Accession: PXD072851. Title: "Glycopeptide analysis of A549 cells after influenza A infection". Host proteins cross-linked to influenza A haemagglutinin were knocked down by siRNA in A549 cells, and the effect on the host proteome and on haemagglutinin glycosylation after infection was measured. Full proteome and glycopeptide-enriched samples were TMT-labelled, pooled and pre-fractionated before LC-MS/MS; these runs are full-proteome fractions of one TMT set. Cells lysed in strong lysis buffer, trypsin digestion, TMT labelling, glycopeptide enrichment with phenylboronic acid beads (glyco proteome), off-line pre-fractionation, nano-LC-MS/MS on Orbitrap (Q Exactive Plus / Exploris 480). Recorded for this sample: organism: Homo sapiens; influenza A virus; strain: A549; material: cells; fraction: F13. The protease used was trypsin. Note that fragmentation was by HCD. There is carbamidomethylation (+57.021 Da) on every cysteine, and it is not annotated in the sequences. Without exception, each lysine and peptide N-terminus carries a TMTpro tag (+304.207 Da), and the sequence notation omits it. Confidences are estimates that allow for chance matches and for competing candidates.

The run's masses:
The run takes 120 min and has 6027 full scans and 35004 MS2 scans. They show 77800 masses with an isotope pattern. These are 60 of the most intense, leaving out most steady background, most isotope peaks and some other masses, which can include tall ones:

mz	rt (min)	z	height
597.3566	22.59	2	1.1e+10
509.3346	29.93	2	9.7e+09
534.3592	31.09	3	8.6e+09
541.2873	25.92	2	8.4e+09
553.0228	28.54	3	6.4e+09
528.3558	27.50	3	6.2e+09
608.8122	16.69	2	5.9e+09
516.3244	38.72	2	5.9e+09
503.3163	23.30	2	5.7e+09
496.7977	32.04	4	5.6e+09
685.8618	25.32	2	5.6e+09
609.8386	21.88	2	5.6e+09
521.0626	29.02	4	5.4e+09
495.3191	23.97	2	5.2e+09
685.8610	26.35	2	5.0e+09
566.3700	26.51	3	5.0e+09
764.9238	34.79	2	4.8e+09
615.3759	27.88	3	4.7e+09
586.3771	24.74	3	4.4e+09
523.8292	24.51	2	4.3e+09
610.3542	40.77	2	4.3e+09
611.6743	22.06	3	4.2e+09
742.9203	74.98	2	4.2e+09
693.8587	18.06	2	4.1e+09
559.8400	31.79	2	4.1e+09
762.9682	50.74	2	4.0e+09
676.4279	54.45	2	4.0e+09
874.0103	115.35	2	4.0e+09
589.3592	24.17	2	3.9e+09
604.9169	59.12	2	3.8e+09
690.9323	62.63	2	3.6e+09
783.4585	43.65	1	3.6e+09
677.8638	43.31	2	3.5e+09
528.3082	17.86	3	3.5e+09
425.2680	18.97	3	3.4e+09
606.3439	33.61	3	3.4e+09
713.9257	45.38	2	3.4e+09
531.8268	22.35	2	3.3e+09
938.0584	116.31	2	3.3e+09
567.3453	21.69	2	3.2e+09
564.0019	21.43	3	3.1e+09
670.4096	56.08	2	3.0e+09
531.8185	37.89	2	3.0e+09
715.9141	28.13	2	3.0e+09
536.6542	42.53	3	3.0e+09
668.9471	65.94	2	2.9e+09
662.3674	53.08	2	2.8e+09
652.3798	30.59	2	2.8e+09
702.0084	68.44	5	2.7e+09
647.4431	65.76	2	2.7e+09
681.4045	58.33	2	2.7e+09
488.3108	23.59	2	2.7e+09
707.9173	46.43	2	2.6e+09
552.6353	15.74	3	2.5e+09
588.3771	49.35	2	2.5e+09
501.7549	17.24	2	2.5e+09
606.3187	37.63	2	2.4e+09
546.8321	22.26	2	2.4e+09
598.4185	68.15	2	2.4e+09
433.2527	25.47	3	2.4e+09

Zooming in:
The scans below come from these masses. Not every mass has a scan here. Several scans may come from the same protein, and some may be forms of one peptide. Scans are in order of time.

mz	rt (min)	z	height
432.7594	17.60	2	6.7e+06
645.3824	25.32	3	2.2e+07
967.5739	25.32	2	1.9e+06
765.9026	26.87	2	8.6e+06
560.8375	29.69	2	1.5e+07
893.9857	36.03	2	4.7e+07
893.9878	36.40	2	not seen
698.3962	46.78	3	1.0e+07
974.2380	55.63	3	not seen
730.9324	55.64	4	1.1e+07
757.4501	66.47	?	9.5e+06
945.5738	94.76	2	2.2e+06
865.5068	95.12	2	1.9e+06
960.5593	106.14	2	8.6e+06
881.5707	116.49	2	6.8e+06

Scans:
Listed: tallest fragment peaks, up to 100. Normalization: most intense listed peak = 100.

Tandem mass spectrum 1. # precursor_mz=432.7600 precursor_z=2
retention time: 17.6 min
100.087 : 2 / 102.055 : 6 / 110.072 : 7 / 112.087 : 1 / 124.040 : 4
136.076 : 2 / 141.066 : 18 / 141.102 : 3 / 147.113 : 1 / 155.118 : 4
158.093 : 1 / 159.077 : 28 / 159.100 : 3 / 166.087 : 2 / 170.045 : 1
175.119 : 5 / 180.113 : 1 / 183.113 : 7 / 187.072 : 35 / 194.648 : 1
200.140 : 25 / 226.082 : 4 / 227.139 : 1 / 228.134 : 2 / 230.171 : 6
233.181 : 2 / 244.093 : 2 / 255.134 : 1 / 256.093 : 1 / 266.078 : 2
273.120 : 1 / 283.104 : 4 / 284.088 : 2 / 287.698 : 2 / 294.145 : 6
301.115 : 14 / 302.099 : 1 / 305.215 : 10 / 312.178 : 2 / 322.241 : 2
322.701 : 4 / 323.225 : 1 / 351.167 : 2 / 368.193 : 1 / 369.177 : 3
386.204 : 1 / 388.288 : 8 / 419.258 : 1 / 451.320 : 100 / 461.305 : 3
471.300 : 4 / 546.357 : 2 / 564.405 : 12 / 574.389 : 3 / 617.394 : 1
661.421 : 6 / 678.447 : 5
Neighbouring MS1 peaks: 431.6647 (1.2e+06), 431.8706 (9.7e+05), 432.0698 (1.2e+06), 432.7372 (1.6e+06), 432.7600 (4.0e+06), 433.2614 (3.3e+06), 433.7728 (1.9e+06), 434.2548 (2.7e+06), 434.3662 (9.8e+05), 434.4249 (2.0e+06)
Proposed peptide: unidentified

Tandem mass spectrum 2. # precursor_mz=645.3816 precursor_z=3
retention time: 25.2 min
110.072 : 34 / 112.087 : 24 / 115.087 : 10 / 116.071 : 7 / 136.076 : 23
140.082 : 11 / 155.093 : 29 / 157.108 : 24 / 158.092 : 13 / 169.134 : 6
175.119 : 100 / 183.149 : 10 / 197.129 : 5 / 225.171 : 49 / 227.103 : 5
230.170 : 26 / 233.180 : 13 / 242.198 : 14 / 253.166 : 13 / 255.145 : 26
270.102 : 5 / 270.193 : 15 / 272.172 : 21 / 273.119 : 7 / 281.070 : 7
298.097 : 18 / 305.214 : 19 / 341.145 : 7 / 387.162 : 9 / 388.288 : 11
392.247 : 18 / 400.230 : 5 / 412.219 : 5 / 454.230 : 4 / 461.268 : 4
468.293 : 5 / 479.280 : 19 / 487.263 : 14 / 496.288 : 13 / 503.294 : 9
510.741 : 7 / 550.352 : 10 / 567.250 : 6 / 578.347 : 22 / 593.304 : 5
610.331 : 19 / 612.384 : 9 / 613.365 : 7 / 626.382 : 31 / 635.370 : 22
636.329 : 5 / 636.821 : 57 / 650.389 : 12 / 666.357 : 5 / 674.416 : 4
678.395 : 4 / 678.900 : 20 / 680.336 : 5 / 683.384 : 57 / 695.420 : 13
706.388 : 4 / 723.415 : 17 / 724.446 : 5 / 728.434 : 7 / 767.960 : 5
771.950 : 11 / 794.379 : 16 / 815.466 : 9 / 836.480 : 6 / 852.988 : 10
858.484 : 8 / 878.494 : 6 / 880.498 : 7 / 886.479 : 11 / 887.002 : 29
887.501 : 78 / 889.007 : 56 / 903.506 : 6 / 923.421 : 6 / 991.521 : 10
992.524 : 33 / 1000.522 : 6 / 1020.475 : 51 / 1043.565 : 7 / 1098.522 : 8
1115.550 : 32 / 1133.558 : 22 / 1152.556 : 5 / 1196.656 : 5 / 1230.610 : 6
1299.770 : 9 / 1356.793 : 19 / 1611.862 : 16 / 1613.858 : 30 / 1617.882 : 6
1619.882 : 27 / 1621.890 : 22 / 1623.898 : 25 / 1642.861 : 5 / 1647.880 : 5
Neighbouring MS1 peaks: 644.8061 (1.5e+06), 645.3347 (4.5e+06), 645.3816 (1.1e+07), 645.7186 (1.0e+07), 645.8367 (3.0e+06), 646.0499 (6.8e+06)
Proposed peptide: SSVGPSKPVSQPR
Reliability: 0.99
Protein: Spindlin-1 (SPIN1, Q9Y657)
Identified fragments: 112.09 R-NH3 immonium, 157.11 y1-H2O, 158.09 y1-NH3, 175.12 y1, 255.15 y2-NH3, 272.17 y2, 305.21 cleaved tag, 392.25 b1, 400.23 y3, 412.22 internal PVSQ, 461.27 b2-H2O, 479.28 b2, 487.26 y4, 550.35 a3, 578.35 b3, 626.38 b7^2, 635.37 b4, 650.39 y9^2, 666.36 y6-NH3, 674.42 internal GPSK, 678.90 y10^2, 683.38 y6, 724.45 b9^2, 728.43 y11^2, 767.96 b10^2, 771.95 y12^2, 1299.77 y9, 1356.79 y10

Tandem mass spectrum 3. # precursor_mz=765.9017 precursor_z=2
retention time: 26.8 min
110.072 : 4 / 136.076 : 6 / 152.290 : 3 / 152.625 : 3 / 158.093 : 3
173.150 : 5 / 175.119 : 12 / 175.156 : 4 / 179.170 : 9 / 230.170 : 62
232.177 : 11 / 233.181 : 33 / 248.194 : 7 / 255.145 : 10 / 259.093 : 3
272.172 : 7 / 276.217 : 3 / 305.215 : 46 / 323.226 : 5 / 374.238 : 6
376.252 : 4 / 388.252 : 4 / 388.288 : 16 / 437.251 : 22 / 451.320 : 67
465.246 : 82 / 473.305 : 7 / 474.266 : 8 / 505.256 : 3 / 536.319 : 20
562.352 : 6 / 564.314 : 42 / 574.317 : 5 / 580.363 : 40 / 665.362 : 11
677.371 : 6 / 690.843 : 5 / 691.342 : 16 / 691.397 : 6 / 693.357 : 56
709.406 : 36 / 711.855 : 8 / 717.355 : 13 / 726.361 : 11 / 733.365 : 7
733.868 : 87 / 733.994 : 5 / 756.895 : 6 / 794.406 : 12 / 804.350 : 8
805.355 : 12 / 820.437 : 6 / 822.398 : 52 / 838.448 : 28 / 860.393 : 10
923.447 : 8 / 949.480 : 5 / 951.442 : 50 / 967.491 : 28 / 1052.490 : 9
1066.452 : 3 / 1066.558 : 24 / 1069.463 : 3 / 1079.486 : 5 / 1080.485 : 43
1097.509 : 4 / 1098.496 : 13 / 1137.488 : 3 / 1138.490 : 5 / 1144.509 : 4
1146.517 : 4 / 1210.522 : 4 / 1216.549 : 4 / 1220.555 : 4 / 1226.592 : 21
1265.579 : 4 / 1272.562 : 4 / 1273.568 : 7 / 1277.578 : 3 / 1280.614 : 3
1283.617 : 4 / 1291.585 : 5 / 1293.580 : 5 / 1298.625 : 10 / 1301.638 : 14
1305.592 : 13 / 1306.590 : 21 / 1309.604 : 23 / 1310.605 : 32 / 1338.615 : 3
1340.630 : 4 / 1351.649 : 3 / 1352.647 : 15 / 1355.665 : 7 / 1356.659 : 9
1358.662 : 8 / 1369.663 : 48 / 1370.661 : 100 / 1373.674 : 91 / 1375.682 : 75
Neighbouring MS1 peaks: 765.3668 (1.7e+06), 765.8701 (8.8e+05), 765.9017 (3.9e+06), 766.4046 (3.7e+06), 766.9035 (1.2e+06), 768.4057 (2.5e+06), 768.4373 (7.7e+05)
Proposed peptide: MQEEEEK
Reliability: 0.98
Protein: Golgin subfamily A member 6-like protein 7 (GOLGA6L7, A0A1B0GV03)
Identified fragments: 305.22 cleaved tag, 451.32 y1, 536.32 a2, 562.35 y2-H2O, 564.31 b2, 580.36 y2, 665.36 a3, 691.40 y3-H2O, 693.36 b3, 709.41 y3, 756.90 parent-H2O^2, 794.41 a4, 820.44 y4-H2O, 822.40 b4, 838.45 y4, 923.45 a5, 949.48 y5-H2O, 951.44 b5, 967.49 y5, 1052.49 a6, 1080.49 b6

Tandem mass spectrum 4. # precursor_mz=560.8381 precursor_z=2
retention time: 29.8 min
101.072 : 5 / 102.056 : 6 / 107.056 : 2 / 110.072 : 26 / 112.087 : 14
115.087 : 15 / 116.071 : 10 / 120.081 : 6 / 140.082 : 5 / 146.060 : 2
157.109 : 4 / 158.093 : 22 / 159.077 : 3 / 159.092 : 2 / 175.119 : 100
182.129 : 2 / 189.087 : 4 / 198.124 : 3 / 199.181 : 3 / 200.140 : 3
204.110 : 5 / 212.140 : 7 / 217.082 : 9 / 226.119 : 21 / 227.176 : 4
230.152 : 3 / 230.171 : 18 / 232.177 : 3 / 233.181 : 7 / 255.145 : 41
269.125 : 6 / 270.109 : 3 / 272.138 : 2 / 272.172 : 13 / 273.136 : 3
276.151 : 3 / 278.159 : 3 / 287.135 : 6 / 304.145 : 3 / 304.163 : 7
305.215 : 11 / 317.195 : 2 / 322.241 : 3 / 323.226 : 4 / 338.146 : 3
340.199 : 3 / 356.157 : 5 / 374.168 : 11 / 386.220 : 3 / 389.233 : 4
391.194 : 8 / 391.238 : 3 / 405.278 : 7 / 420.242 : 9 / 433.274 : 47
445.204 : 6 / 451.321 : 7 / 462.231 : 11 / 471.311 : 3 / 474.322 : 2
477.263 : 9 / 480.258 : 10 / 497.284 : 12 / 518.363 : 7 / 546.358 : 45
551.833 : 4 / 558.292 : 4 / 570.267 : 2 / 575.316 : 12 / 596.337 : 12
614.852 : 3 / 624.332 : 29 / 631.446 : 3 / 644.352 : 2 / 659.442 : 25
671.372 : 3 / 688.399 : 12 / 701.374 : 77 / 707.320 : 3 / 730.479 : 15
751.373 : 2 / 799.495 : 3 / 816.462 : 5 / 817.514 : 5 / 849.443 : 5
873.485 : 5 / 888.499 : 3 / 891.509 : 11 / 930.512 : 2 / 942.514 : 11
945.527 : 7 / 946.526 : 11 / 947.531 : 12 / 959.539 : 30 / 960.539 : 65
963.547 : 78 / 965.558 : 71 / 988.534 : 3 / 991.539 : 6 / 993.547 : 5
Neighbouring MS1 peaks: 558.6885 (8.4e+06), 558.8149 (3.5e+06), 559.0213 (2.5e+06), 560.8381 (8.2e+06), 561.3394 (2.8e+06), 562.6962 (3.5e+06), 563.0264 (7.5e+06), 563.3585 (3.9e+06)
Proposed peptide: QLLASER
Reliability: 0.75
Not ruled out: QILASER (0.20)
Protein: Ubiquitin carboxyl-terminal hydrolase 6 (USP6, P35125) (or a close relative)
Identified fragments, assuming the first: 101.07 Q immonium, 102.06 E immonium, 112.09 R-NH3 immonium, 157.11 y1-H2O, 158.09 y1-NH3, 175.12 y1, 287.14 y2-NH3, 304.16 y2, 305.22 cleaved tag, 374.17 y3-NH3, 391.19 y3, 405.28 a1, 433.27 b1, 445.20 y4-NH3, 462.23 y4, 518.36 a2, 546.36 b2, 551.83 parent-H2O^2, 558.29 y5-NH3, 575.32 y5, 631.45 a3, 659.44 b3, 671.37 y6-NH3, 688.40 y6, 730.48 b4, 799.50 b5-H2O, 817.51 b5

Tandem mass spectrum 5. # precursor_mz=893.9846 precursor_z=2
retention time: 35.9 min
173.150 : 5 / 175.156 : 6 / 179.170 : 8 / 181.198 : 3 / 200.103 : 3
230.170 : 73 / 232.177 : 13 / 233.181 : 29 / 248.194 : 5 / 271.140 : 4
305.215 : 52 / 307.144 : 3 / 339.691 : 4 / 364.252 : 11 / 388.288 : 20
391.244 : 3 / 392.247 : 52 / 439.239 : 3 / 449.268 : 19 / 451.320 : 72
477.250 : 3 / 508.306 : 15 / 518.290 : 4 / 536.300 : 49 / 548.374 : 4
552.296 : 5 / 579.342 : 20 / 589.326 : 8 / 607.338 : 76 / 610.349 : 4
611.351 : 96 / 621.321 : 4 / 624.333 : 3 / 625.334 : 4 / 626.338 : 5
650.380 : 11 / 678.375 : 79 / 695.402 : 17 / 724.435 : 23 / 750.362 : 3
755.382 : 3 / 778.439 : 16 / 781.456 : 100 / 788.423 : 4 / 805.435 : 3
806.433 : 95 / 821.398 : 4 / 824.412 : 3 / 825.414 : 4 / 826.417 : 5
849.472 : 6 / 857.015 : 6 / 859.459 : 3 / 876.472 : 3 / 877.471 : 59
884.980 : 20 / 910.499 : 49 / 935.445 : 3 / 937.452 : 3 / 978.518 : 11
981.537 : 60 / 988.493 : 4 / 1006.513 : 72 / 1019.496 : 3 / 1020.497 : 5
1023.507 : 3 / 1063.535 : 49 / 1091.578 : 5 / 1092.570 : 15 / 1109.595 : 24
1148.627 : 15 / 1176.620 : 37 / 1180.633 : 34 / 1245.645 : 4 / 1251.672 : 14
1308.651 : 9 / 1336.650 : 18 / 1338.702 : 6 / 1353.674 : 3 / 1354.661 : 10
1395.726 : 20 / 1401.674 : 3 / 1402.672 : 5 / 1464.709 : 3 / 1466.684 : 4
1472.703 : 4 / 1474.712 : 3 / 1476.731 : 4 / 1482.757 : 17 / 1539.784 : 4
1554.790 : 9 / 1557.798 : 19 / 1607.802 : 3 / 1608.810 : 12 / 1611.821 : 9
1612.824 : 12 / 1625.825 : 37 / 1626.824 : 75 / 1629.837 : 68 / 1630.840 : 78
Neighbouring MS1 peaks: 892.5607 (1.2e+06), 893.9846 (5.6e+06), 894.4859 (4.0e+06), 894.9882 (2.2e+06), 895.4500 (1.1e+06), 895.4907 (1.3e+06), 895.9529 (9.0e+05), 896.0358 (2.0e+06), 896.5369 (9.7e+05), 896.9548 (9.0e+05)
Proposed peptide: SGSAAQAEGLCK
Reliability: 0.99
Protein: Dol-P-Man:Man(5)GlcNAc(2)-PP-Dol alpha-1,3-mannosyltransferase (ALG3, Q92685)
Identified fragments: 200.10 internal AQ, 271.14 internal AAQ, 305.22 cleaved tag, 364.25 a1, 392.25 b1, 449.27 b2, 451.32 y1, 508.31 a3, 518.29 b3-H2O, 536.30 b3, 579.34 a4, 589.33 b4-H2O, 607.34 b4, 611.35 y2, 626.34 y9^2, 650.38 a5, 678.38 b5, 724.44 y3, 778.44 a6, 781.46 y4, 788.42 b6-H2O, 806.43 b6, 849.47 a7, 859.46 b7-H2O, 877.47 b7, 884.98 parent-H2O^2, 910.50 y5, 978.52 a8, 981.54 y6, 1006.51 b8, 1063.54 b9, 1091.58 y7-H2O, 1092.57 y7-NH3, 1109.60 y7, 1148.63 a10, 1176.62 b10, 1180.63 y8, 1251.67 y9, 1308.65 a11, 1336.65 b11, 1338.70 y10, 1395.73 y11

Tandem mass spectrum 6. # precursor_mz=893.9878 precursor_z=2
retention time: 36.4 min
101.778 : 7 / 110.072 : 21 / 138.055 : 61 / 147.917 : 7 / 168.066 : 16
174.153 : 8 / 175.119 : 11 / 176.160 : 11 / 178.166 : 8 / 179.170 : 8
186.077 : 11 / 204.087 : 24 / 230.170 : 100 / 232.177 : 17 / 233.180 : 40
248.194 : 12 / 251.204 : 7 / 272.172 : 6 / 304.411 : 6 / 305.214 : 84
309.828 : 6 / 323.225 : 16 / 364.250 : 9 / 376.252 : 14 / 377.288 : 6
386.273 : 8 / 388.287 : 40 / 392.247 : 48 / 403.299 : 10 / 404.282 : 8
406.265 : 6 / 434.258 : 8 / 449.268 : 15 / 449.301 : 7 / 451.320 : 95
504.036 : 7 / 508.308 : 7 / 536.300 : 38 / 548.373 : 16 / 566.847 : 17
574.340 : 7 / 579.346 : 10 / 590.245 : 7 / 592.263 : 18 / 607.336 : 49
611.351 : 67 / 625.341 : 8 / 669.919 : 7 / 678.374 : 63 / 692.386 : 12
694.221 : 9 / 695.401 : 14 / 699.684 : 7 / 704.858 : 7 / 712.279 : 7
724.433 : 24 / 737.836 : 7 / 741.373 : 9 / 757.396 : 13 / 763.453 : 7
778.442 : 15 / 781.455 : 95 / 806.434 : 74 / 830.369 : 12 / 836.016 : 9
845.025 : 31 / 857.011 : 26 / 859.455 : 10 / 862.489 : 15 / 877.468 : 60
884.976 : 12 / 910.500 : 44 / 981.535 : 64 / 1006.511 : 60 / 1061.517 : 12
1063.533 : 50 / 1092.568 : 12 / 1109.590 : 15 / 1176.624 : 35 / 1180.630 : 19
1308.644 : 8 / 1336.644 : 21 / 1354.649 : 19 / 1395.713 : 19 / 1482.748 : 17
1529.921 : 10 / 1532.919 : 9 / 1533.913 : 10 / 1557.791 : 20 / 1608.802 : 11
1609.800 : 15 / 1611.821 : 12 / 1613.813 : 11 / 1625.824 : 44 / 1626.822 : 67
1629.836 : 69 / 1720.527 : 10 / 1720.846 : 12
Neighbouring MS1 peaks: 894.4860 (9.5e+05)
The same precursor as scan 5. The peaks in common include that scan's y2, y3, y4, y5, y6, y7, y8 and y11.
Proposed peptide: SGSAAQAEGLCK
Reliability: 0.99
Protein: Dol-P-Man:Man(5)GlcNAc(2)-PP-Dol alpha-1,3-mannosyltransferase (ALG3, Q92685)
Identified fragments: 305.21 cleaved tag, 364.25 a1, 392.25 b1, 449.27 b2, 451.32 y1, 508.31 a3, 536.30 b3, 579.35 a4, 607.34 b4, 611.35 y2, 678.37 b5, 724.43 y3, 778.44 a6, 781.46 y4, 806.43 b6, 859.46 b7-H2O, 877.47 b7, 884.98 parent-H2O^2, 910.50 y5, 981.54 y6, 1006.51 b8, 1063.53 b9, 1092.57 y7-NH3, 1109.59 y7, 1176.62 b10, 1180.63 y8, 1308.64 a11, 1336.64 b11, 1395.71 y11

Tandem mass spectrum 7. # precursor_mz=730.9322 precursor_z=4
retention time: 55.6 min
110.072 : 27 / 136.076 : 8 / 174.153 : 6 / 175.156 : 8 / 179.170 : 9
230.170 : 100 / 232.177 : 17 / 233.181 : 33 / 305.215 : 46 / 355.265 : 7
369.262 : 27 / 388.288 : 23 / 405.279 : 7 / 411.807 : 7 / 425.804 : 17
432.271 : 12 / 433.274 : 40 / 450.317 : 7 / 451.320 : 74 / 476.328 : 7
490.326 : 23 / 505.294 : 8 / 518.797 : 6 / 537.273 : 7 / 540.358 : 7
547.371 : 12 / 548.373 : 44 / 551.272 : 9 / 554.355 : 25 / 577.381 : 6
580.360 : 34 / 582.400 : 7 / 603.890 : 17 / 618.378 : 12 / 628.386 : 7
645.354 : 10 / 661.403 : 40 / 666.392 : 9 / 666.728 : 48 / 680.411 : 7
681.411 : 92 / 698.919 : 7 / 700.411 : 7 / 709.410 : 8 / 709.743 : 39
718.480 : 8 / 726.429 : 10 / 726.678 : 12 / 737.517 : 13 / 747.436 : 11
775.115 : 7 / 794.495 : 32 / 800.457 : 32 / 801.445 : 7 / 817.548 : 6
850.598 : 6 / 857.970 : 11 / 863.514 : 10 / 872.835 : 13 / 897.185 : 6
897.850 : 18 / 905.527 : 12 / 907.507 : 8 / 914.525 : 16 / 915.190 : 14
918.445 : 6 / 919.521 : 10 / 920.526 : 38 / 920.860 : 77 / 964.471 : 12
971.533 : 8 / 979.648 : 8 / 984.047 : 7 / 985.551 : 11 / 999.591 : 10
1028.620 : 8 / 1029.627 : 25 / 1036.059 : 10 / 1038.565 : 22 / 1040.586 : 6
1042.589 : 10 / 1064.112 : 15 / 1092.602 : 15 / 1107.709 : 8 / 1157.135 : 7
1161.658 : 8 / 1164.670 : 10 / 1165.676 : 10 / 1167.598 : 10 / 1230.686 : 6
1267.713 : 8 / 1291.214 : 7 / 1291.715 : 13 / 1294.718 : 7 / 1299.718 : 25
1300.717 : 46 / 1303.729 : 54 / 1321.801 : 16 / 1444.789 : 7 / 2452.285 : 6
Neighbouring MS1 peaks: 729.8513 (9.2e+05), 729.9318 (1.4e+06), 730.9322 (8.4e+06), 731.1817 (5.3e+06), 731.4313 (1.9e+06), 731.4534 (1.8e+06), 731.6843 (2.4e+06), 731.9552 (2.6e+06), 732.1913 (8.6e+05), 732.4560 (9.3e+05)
Proposed peptide: KIEQVDKEDEITEK
Reliability: 0.99
Protein: Nucleolar protein 58 (NOP58, Q9Y2X3)
Identified fragments: 305.22 cleaved tag, 369.26 b1^2, 425.80 b2^2, 451.32 y1, 490.33 b3^2, 554.36 b4^2, 580.36 y2, 603.89 b5^2, 628.39 b8^3, 661.40 b6^2, 666.73 b9^3, 681.41 y3, 709.74 b10^3, 726.43 parent-H2O^4, 726.68 parent-NH3^4, 737.52 b1, 747.44 b11^3, 794.50 y4, 800.46 y8^2, 850.60 b2, 857.97 y9^2, 905.53 y5-H2O, 907.51 y10^2, 971.53 y11^2, 979.65 b3, 999.59 b9^2, 1036.06 y12^2, 1038.57 y6, 1064.11 b10^2, 1092.60 y13^2, 1107.71 b4, 1167.60 y7, 1321.80 b6

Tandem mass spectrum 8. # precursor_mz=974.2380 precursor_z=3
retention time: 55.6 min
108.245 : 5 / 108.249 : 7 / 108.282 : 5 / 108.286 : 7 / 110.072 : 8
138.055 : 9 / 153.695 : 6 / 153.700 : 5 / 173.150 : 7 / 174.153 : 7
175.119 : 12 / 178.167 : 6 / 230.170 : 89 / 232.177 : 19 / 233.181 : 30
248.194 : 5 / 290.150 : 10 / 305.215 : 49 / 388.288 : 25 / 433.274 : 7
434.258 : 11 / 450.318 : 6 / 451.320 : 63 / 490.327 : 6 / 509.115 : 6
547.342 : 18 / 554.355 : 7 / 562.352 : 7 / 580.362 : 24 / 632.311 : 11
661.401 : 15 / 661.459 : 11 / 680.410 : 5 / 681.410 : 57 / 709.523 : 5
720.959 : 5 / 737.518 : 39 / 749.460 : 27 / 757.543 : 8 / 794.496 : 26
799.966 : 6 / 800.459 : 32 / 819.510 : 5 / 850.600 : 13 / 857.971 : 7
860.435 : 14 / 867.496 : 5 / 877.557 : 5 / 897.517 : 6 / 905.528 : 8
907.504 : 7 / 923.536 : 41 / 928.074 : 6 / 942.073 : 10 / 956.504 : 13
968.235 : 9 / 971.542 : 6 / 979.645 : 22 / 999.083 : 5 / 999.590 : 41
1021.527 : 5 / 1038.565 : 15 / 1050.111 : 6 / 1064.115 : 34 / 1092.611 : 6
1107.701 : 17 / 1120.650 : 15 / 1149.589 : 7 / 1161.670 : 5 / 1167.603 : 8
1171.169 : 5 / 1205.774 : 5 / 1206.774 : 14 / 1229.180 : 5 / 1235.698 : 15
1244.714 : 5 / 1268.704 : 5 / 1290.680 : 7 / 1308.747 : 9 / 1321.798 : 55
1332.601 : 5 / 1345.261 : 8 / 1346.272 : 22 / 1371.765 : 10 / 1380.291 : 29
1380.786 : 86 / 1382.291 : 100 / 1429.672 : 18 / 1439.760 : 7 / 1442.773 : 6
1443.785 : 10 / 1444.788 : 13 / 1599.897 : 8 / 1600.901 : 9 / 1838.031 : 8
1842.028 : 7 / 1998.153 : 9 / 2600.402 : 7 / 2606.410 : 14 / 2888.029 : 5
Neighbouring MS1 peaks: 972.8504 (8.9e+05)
Same neutral mass as scan 7, at another charge and at about the same time. Recurring here: that scan's y3, y4, y6, y7, y8^2, y9^2, y10^2 and y11^2.
Proposed peptide: KIEQVDKEDEITEK
Reliability: 0.99
Protein: Nucleolar protein 58 (NOP58, Q9Y2X3)
Identified fragments: 305.22 cleaved tag, 451.32 y1, 490.33 b3^2, 554.36 b4^2, 562.35 y2-H2O, 580.36 y2, 661.40 b6^2, 681.41 y3, 709.52 a1, 737.52 b1, 794.50 y4, 800.46 y8^2, 850.60 b2, 857.97 y9^2, 877.56 b7^2, 905.53 y5-H2O, 907.50 y10^2, 923.54 y5, 942.07 b8^2, 968.24 parent-H2O^3, 971.54 y11^2, 979.65 b3, 999.59 b9^2, 1021.53 y6-NH3, 1038.57 y6, 1064.12 b10^2, 1107.70 b4, 1120.65 b11^2, 1149.59 y7-H2O, 1167.60 y7, 1171.17 b12^2, 1206.77 b5, 1235.70 b13^2, 1321.80 b6, 1599.90 y8, 1600.90 y8 isotope, 1998.15 b9

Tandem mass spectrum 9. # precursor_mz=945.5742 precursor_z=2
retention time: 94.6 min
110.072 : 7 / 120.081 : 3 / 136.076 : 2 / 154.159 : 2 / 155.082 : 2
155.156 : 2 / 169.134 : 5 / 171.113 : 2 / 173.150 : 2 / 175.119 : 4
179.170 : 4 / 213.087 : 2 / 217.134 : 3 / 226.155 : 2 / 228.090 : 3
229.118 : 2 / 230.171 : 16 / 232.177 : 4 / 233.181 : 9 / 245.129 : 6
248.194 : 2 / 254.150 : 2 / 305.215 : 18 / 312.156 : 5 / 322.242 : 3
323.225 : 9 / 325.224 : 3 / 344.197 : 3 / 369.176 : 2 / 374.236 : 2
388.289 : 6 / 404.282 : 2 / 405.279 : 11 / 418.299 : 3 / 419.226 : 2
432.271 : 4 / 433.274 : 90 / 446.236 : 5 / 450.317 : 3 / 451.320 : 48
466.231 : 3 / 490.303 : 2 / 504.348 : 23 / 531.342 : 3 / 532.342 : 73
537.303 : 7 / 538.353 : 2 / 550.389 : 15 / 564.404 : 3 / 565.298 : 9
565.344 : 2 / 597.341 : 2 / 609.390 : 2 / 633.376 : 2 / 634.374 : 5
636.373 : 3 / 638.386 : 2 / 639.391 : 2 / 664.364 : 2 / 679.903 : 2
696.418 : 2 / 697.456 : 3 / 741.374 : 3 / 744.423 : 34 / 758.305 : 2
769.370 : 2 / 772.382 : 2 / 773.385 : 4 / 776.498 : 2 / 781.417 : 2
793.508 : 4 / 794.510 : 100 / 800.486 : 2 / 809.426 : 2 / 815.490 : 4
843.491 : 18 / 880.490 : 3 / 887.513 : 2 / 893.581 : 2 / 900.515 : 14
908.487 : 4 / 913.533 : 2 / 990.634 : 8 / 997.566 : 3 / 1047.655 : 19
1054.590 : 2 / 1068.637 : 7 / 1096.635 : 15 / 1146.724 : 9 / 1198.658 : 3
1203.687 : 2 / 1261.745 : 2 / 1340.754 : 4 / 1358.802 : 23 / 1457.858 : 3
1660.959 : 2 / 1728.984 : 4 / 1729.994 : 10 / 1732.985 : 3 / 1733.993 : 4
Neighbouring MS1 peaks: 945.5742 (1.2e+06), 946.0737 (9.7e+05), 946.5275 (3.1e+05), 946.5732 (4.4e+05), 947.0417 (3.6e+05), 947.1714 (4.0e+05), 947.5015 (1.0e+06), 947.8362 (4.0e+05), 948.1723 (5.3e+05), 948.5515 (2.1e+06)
Proposed peptide: QVPDVGPVPFVK
Reliability: 0.99
Protein: NXPE family member 3 (NXPE3, Q969Y0)
Identified fragments: 120.08 F immonium, 155.08 internal GP, 213.09 internal PD, 217.13 internal PF-CO, 245.13 internal PF, 254.15 internal VGP, 305.22 cleaved tag, 312.16 internal VPD, 344.20 internal VPF, 369.18 internal PDVG, 405.28 a1, 433.27 b1, 451.32 y1, 466.23 internal PDVGP, 504.35 a2, 532.34 b2, 550.39 y2, 565.30 internal PDVGPV, 679.90 y10^2, 697.46 y3, 744.42 b4, 776.50 y4-H2O, 794.51 y4, 815.49 a5, 843.49 b5, 893.58 y5, 900.52 b6, 990.63 y6, 997.57 b7, 1047.66 y7, 1068.64 a8, 1096.64 b8, 1146.72 y8, 1261.75 y9, 1340.75 b10, 1358.80 y10, 1457.86 y11

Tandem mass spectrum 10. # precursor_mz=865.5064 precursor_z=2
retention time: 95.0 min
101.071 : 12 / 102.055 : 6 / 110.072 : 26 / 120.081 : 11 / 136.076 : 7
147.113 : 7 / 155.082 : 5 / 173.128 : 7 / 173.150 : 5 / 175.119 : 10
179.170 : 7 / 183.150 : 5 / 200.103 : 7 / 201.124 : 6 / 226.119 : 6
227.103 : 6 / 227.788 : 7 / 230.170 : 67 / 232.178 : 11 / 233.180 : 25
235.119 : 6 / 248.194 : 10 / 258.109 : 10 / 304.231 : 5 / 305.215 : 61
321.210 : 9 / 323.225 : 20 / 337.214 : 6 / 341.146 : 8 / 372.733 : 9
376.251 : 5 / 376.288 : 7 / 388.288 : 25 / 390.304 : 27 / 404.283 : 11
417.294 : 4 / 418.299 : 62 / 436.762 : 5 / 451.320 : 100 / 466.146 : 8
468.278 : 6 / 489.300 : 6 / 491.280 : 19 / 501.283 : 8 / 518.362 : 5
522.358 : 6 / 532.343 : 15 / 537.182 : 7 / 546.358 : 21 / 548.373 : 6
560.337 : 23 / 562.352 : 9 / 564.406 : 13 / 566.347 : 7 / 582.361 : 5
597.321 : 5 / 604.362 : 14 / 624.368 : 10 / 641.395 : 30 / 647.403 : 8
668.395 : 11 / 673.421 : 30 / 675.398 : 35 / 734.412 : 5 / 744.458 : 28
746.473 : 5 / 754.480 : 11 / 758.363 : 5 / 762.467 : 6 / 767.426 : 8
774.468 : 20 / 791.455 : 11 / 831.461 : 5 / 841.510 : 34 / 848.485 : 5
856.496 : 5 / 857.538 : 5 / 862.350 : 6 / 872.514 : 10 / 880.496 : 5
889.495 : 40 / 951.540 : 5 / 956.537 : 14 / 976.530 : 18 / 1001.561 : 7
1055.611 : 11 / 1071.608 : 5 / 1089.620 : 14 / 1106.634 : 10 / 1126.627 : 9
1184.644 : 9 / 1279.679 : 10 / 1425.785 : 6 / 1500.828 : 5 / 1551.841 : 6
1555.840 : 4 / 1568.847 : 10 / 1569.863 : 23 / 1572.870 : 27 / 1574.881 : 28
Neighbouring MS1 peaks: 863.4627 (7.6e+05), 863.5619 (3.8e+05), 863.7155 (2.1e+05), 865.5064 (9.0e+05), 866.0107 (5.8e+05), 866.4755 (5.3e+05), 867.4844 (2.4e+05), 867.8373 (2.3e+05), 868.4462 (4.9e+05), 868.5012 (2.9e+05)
Proposed peptide: LQEVDSLW[+3.9949]K
Reliability: 0.90
Protein: Nucleolar protein 58 (NOP58, Q9Y2X3)
Identified fragments: 101.07 Q immonium, 102.06 E immonium, 305.22 cleaved tag, 390.30 a1, 418.30 b1, 451.32 y1, 518.36 a2, 546.36 b2, 624.37 y2-NH3, 641.40 y2, 647.40 a3, 675.40 b3, 746.47 a4, 754.48 y3, 774.47 b4, 841.51 y4, 856.50 parent-H2O^2, 889.50 b5, 956.54 y5, 976.53 b6, 1055.61 y6, 1071.61 b7-H2O, 1089.62 b7, 1184.64 y7, 1279.68 b8

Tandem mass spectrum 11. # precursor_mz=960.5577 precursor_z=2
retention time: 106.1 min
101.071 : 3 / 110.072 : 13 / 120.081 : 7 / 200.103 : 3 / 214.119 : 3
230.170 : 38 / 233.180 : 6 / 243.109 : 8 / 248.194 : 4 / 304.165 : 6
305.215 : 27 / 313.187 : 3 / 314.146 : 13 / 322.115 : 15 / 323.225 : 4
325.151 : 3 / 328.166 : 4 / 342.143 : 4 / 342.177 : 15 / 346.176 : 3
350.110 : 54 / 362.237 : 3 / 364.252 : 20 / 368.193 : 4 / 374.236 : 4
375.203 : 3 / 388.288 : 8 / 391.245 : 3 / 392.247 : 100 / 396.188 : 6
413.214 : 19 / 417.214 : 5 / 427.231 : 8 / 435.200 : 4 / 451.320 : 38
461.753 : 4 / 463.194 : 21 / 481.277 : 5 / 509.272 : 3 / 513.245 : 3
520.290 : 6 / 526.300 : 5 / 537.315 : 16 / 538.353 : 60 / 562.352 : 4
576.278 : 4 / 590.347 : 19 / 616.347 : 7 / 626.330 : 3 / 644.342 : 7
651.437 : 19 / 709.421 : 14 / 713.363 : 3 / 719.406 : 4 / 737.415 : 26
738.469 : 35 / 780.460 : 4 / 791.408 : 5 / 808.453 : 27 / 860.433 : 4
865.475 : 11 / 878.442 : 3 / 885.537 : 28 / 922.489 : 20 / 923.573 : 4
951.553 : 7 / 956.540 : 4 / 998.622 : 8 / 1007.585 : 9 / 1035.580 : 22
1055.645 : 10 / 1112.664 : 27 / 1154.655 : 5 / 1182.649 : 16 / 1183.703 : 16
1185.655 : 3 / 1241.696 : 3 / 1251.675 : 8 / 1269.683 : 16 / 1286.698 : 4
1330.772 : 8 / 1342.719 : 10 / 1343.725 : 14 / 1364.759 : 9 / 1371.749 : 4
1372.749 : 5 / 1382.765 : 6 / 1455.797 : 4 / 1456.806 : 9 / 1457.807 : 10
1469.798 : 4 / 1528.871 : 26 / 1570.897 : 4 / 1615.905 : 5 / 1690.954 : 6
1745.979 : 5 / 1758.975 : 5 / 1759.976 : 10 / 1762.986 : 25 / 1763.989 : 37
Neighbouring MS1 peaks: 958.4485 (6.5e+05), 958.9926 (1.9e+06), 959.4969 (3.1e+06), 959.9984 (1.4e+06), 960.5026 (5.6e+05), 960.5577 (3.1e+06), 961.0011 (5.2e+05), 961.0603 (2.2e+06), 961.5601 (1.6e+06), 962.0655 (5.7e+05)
Proposed peptide: SPTFAGGLFSISK
Reliability: 0.99
Protein: Polypeptide N-acetylgalactosaminyltransferase 6 (GALNT6, Q8NCL4)
Identified fragments: 120.08 F immonium, 305.22 cleaved tag, 328.17 internal PTF-H2O, 346.18 internal PTF, 364.25 a1, 375.20 internal GGLF, 392.25 b1, 417.21 internal PTFA, 451.32 y1, 538.35 y2, 562.35 a3, 590.35 b3, 651.44 y3, 709.42 a4, 719.41 b4-H2O, 737.42 b4, 738.47 y4, 780.46 a5, 808.45 b5, 865.48 b6, 885.54 y5, 922.49 b7, 951.55 parent-H2O^2, 998.62 y6, 1007.59 a8, 1035.58 b8, 1055.65 y7, 1112.66 y8, 1154.66 a9, 1182.65 b9, 1183.70 y9, 1251.68 b10-H2O, 1269.68 b10, 1330.77 y10, 1364.76 b11-H2O, 1382.77 b11, 1469.80 b12, 1528.87 y12

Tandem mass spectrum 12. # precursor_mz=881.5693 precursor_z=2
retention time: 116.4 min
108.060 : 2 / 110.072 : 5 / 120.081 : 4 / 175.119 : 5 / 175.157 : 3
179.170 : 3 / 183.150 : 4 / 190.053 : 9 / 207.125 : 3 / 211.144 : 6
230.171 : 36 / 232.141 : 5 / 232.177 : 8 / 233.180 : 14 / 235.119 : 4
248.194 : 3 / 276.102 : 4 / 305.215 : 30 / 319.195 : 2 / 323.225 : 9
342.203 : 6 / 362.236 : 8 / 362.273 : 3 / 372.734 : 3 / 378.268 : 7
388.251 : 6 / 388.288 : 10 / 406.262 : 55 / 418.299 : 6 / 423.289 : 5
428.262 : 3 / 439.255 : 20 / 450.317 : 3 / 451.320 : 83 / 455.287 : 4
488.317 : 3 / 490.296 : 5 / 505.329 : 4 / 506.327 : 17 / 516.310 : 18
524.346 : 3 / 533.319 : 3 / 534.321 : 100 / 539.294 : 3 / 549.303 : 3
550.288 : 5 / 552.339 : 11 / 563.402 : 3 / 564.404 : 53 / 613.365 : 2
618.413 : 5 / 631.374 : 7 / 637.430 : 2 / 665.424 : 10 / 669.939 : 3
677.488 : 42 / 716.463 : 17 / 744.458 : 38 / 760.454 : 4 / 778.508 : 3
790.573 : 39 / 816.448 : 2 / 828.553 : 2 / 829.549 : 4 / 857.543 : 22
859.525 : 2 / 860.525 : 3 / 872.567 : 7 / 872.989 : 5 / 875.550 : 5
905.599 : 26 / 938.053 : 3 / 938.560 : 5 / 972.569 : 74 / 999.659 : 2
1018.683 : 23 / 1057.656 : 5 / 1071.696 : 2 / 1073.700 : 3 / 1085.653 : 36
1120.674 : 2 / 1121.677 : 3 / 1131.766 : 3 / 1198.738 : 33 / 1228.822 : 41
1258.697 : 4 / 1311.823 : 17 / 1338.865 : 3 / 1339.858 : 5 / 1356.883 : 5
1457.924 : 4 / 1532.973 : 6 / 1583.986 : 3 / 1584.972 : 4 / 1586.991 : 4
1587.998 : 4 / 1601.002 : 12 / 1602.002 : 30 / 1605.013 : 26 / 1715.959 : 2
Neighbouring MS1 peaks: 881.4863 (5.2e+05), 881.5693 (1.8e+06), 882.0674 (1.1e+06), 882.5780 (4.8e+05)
Proposed peptide: TQPILDILLK
Reliability: 0.99
Protein: Calcium-binding protein 39 (CAB39, Q9Y376)
Identified fragments: 183.15 internal PI-CO, 211.14 internal PI, 305.22 cleaved tag, 342.20 internal ILD, 378.27 a1, 406.26 b1, 439.26 internal PILD, 451.32 y1, 455.29 internal ILDI, 506.33 a2, 516.31 b2-H2O, 534.32 b2, 552.34 internal PILDI, 564.40 y2, 613.37 b3-H2O, 631.37 b3, 665.42 internal PILDIL, 669.94 y9-H2O^2, 677.49 y3, 716.46 a4, 744.46 b4, 790.57 y4, 829.55 a5, 857.54 b5, 872.57 parent-H2O^2, 905.60 y5, 972.57 b6, 1018.68 y6, 1057.66 a7, 1085.65 b7, 1131.77 y7, 1198.74 b8, 1228.82 y8, 1311.82 b9, 1338.87 y9-H2O, 1339.86 y9-NH3, 1356.88 y9

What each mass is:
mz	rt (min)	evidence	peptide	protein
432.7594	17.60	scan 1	unknown	-
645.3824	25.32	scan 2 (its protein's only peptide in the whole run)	SSVGPSKPVSQPR	SPIN1 (rests on one peptide)
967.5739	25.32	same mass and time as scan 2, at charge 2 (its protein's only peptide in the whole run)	SSVGPSKPVSQPR	SPIN1 (rests on one peptide)
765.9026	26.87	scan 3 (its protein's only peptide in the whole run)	MQEEEEK	GOLGA6L7 (rests on one peptide)
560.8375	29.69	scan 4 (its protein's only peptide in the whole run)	QLLASER (I or L uncertain)	USP6 (or a close relative) (rests on one peptide)
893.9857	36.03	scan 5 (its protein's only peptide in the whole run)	SGSAAQAEGLCK	ALG3 (rests on one peptide)
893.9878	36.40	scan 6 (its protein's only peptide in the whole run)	SGSAAQAEGLCK	ALG3 (rests on one peptide)
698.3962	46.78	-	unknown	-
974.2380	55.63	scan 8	KIEQVDKEDEITEK	NOP58
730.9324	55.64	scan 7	KIEQVDKEDEITEK	NOP58
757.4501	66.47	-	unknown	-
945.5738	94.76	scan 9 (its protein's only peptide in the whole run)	QVPDVGPVPFVK	NXPE3 (rests on one peptide)
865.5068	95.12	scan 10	LQEVDSLW[+3.9949]K	NOP58
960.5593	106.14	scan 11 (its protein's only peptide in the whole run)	SPTFAGGLFSISK	GALNT6 (rests on one peptide)
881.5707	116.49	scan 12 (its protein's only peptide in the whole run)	TQPILDILLK	CAB39 (rests on one peptide)

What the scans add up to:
- Scans 7, 8 and 10: 2 peptides of Nucleolar protein 58 (NOP58, Q9Y2X3). These scans cover residues 22-30 and 444-457 of its 529 residues.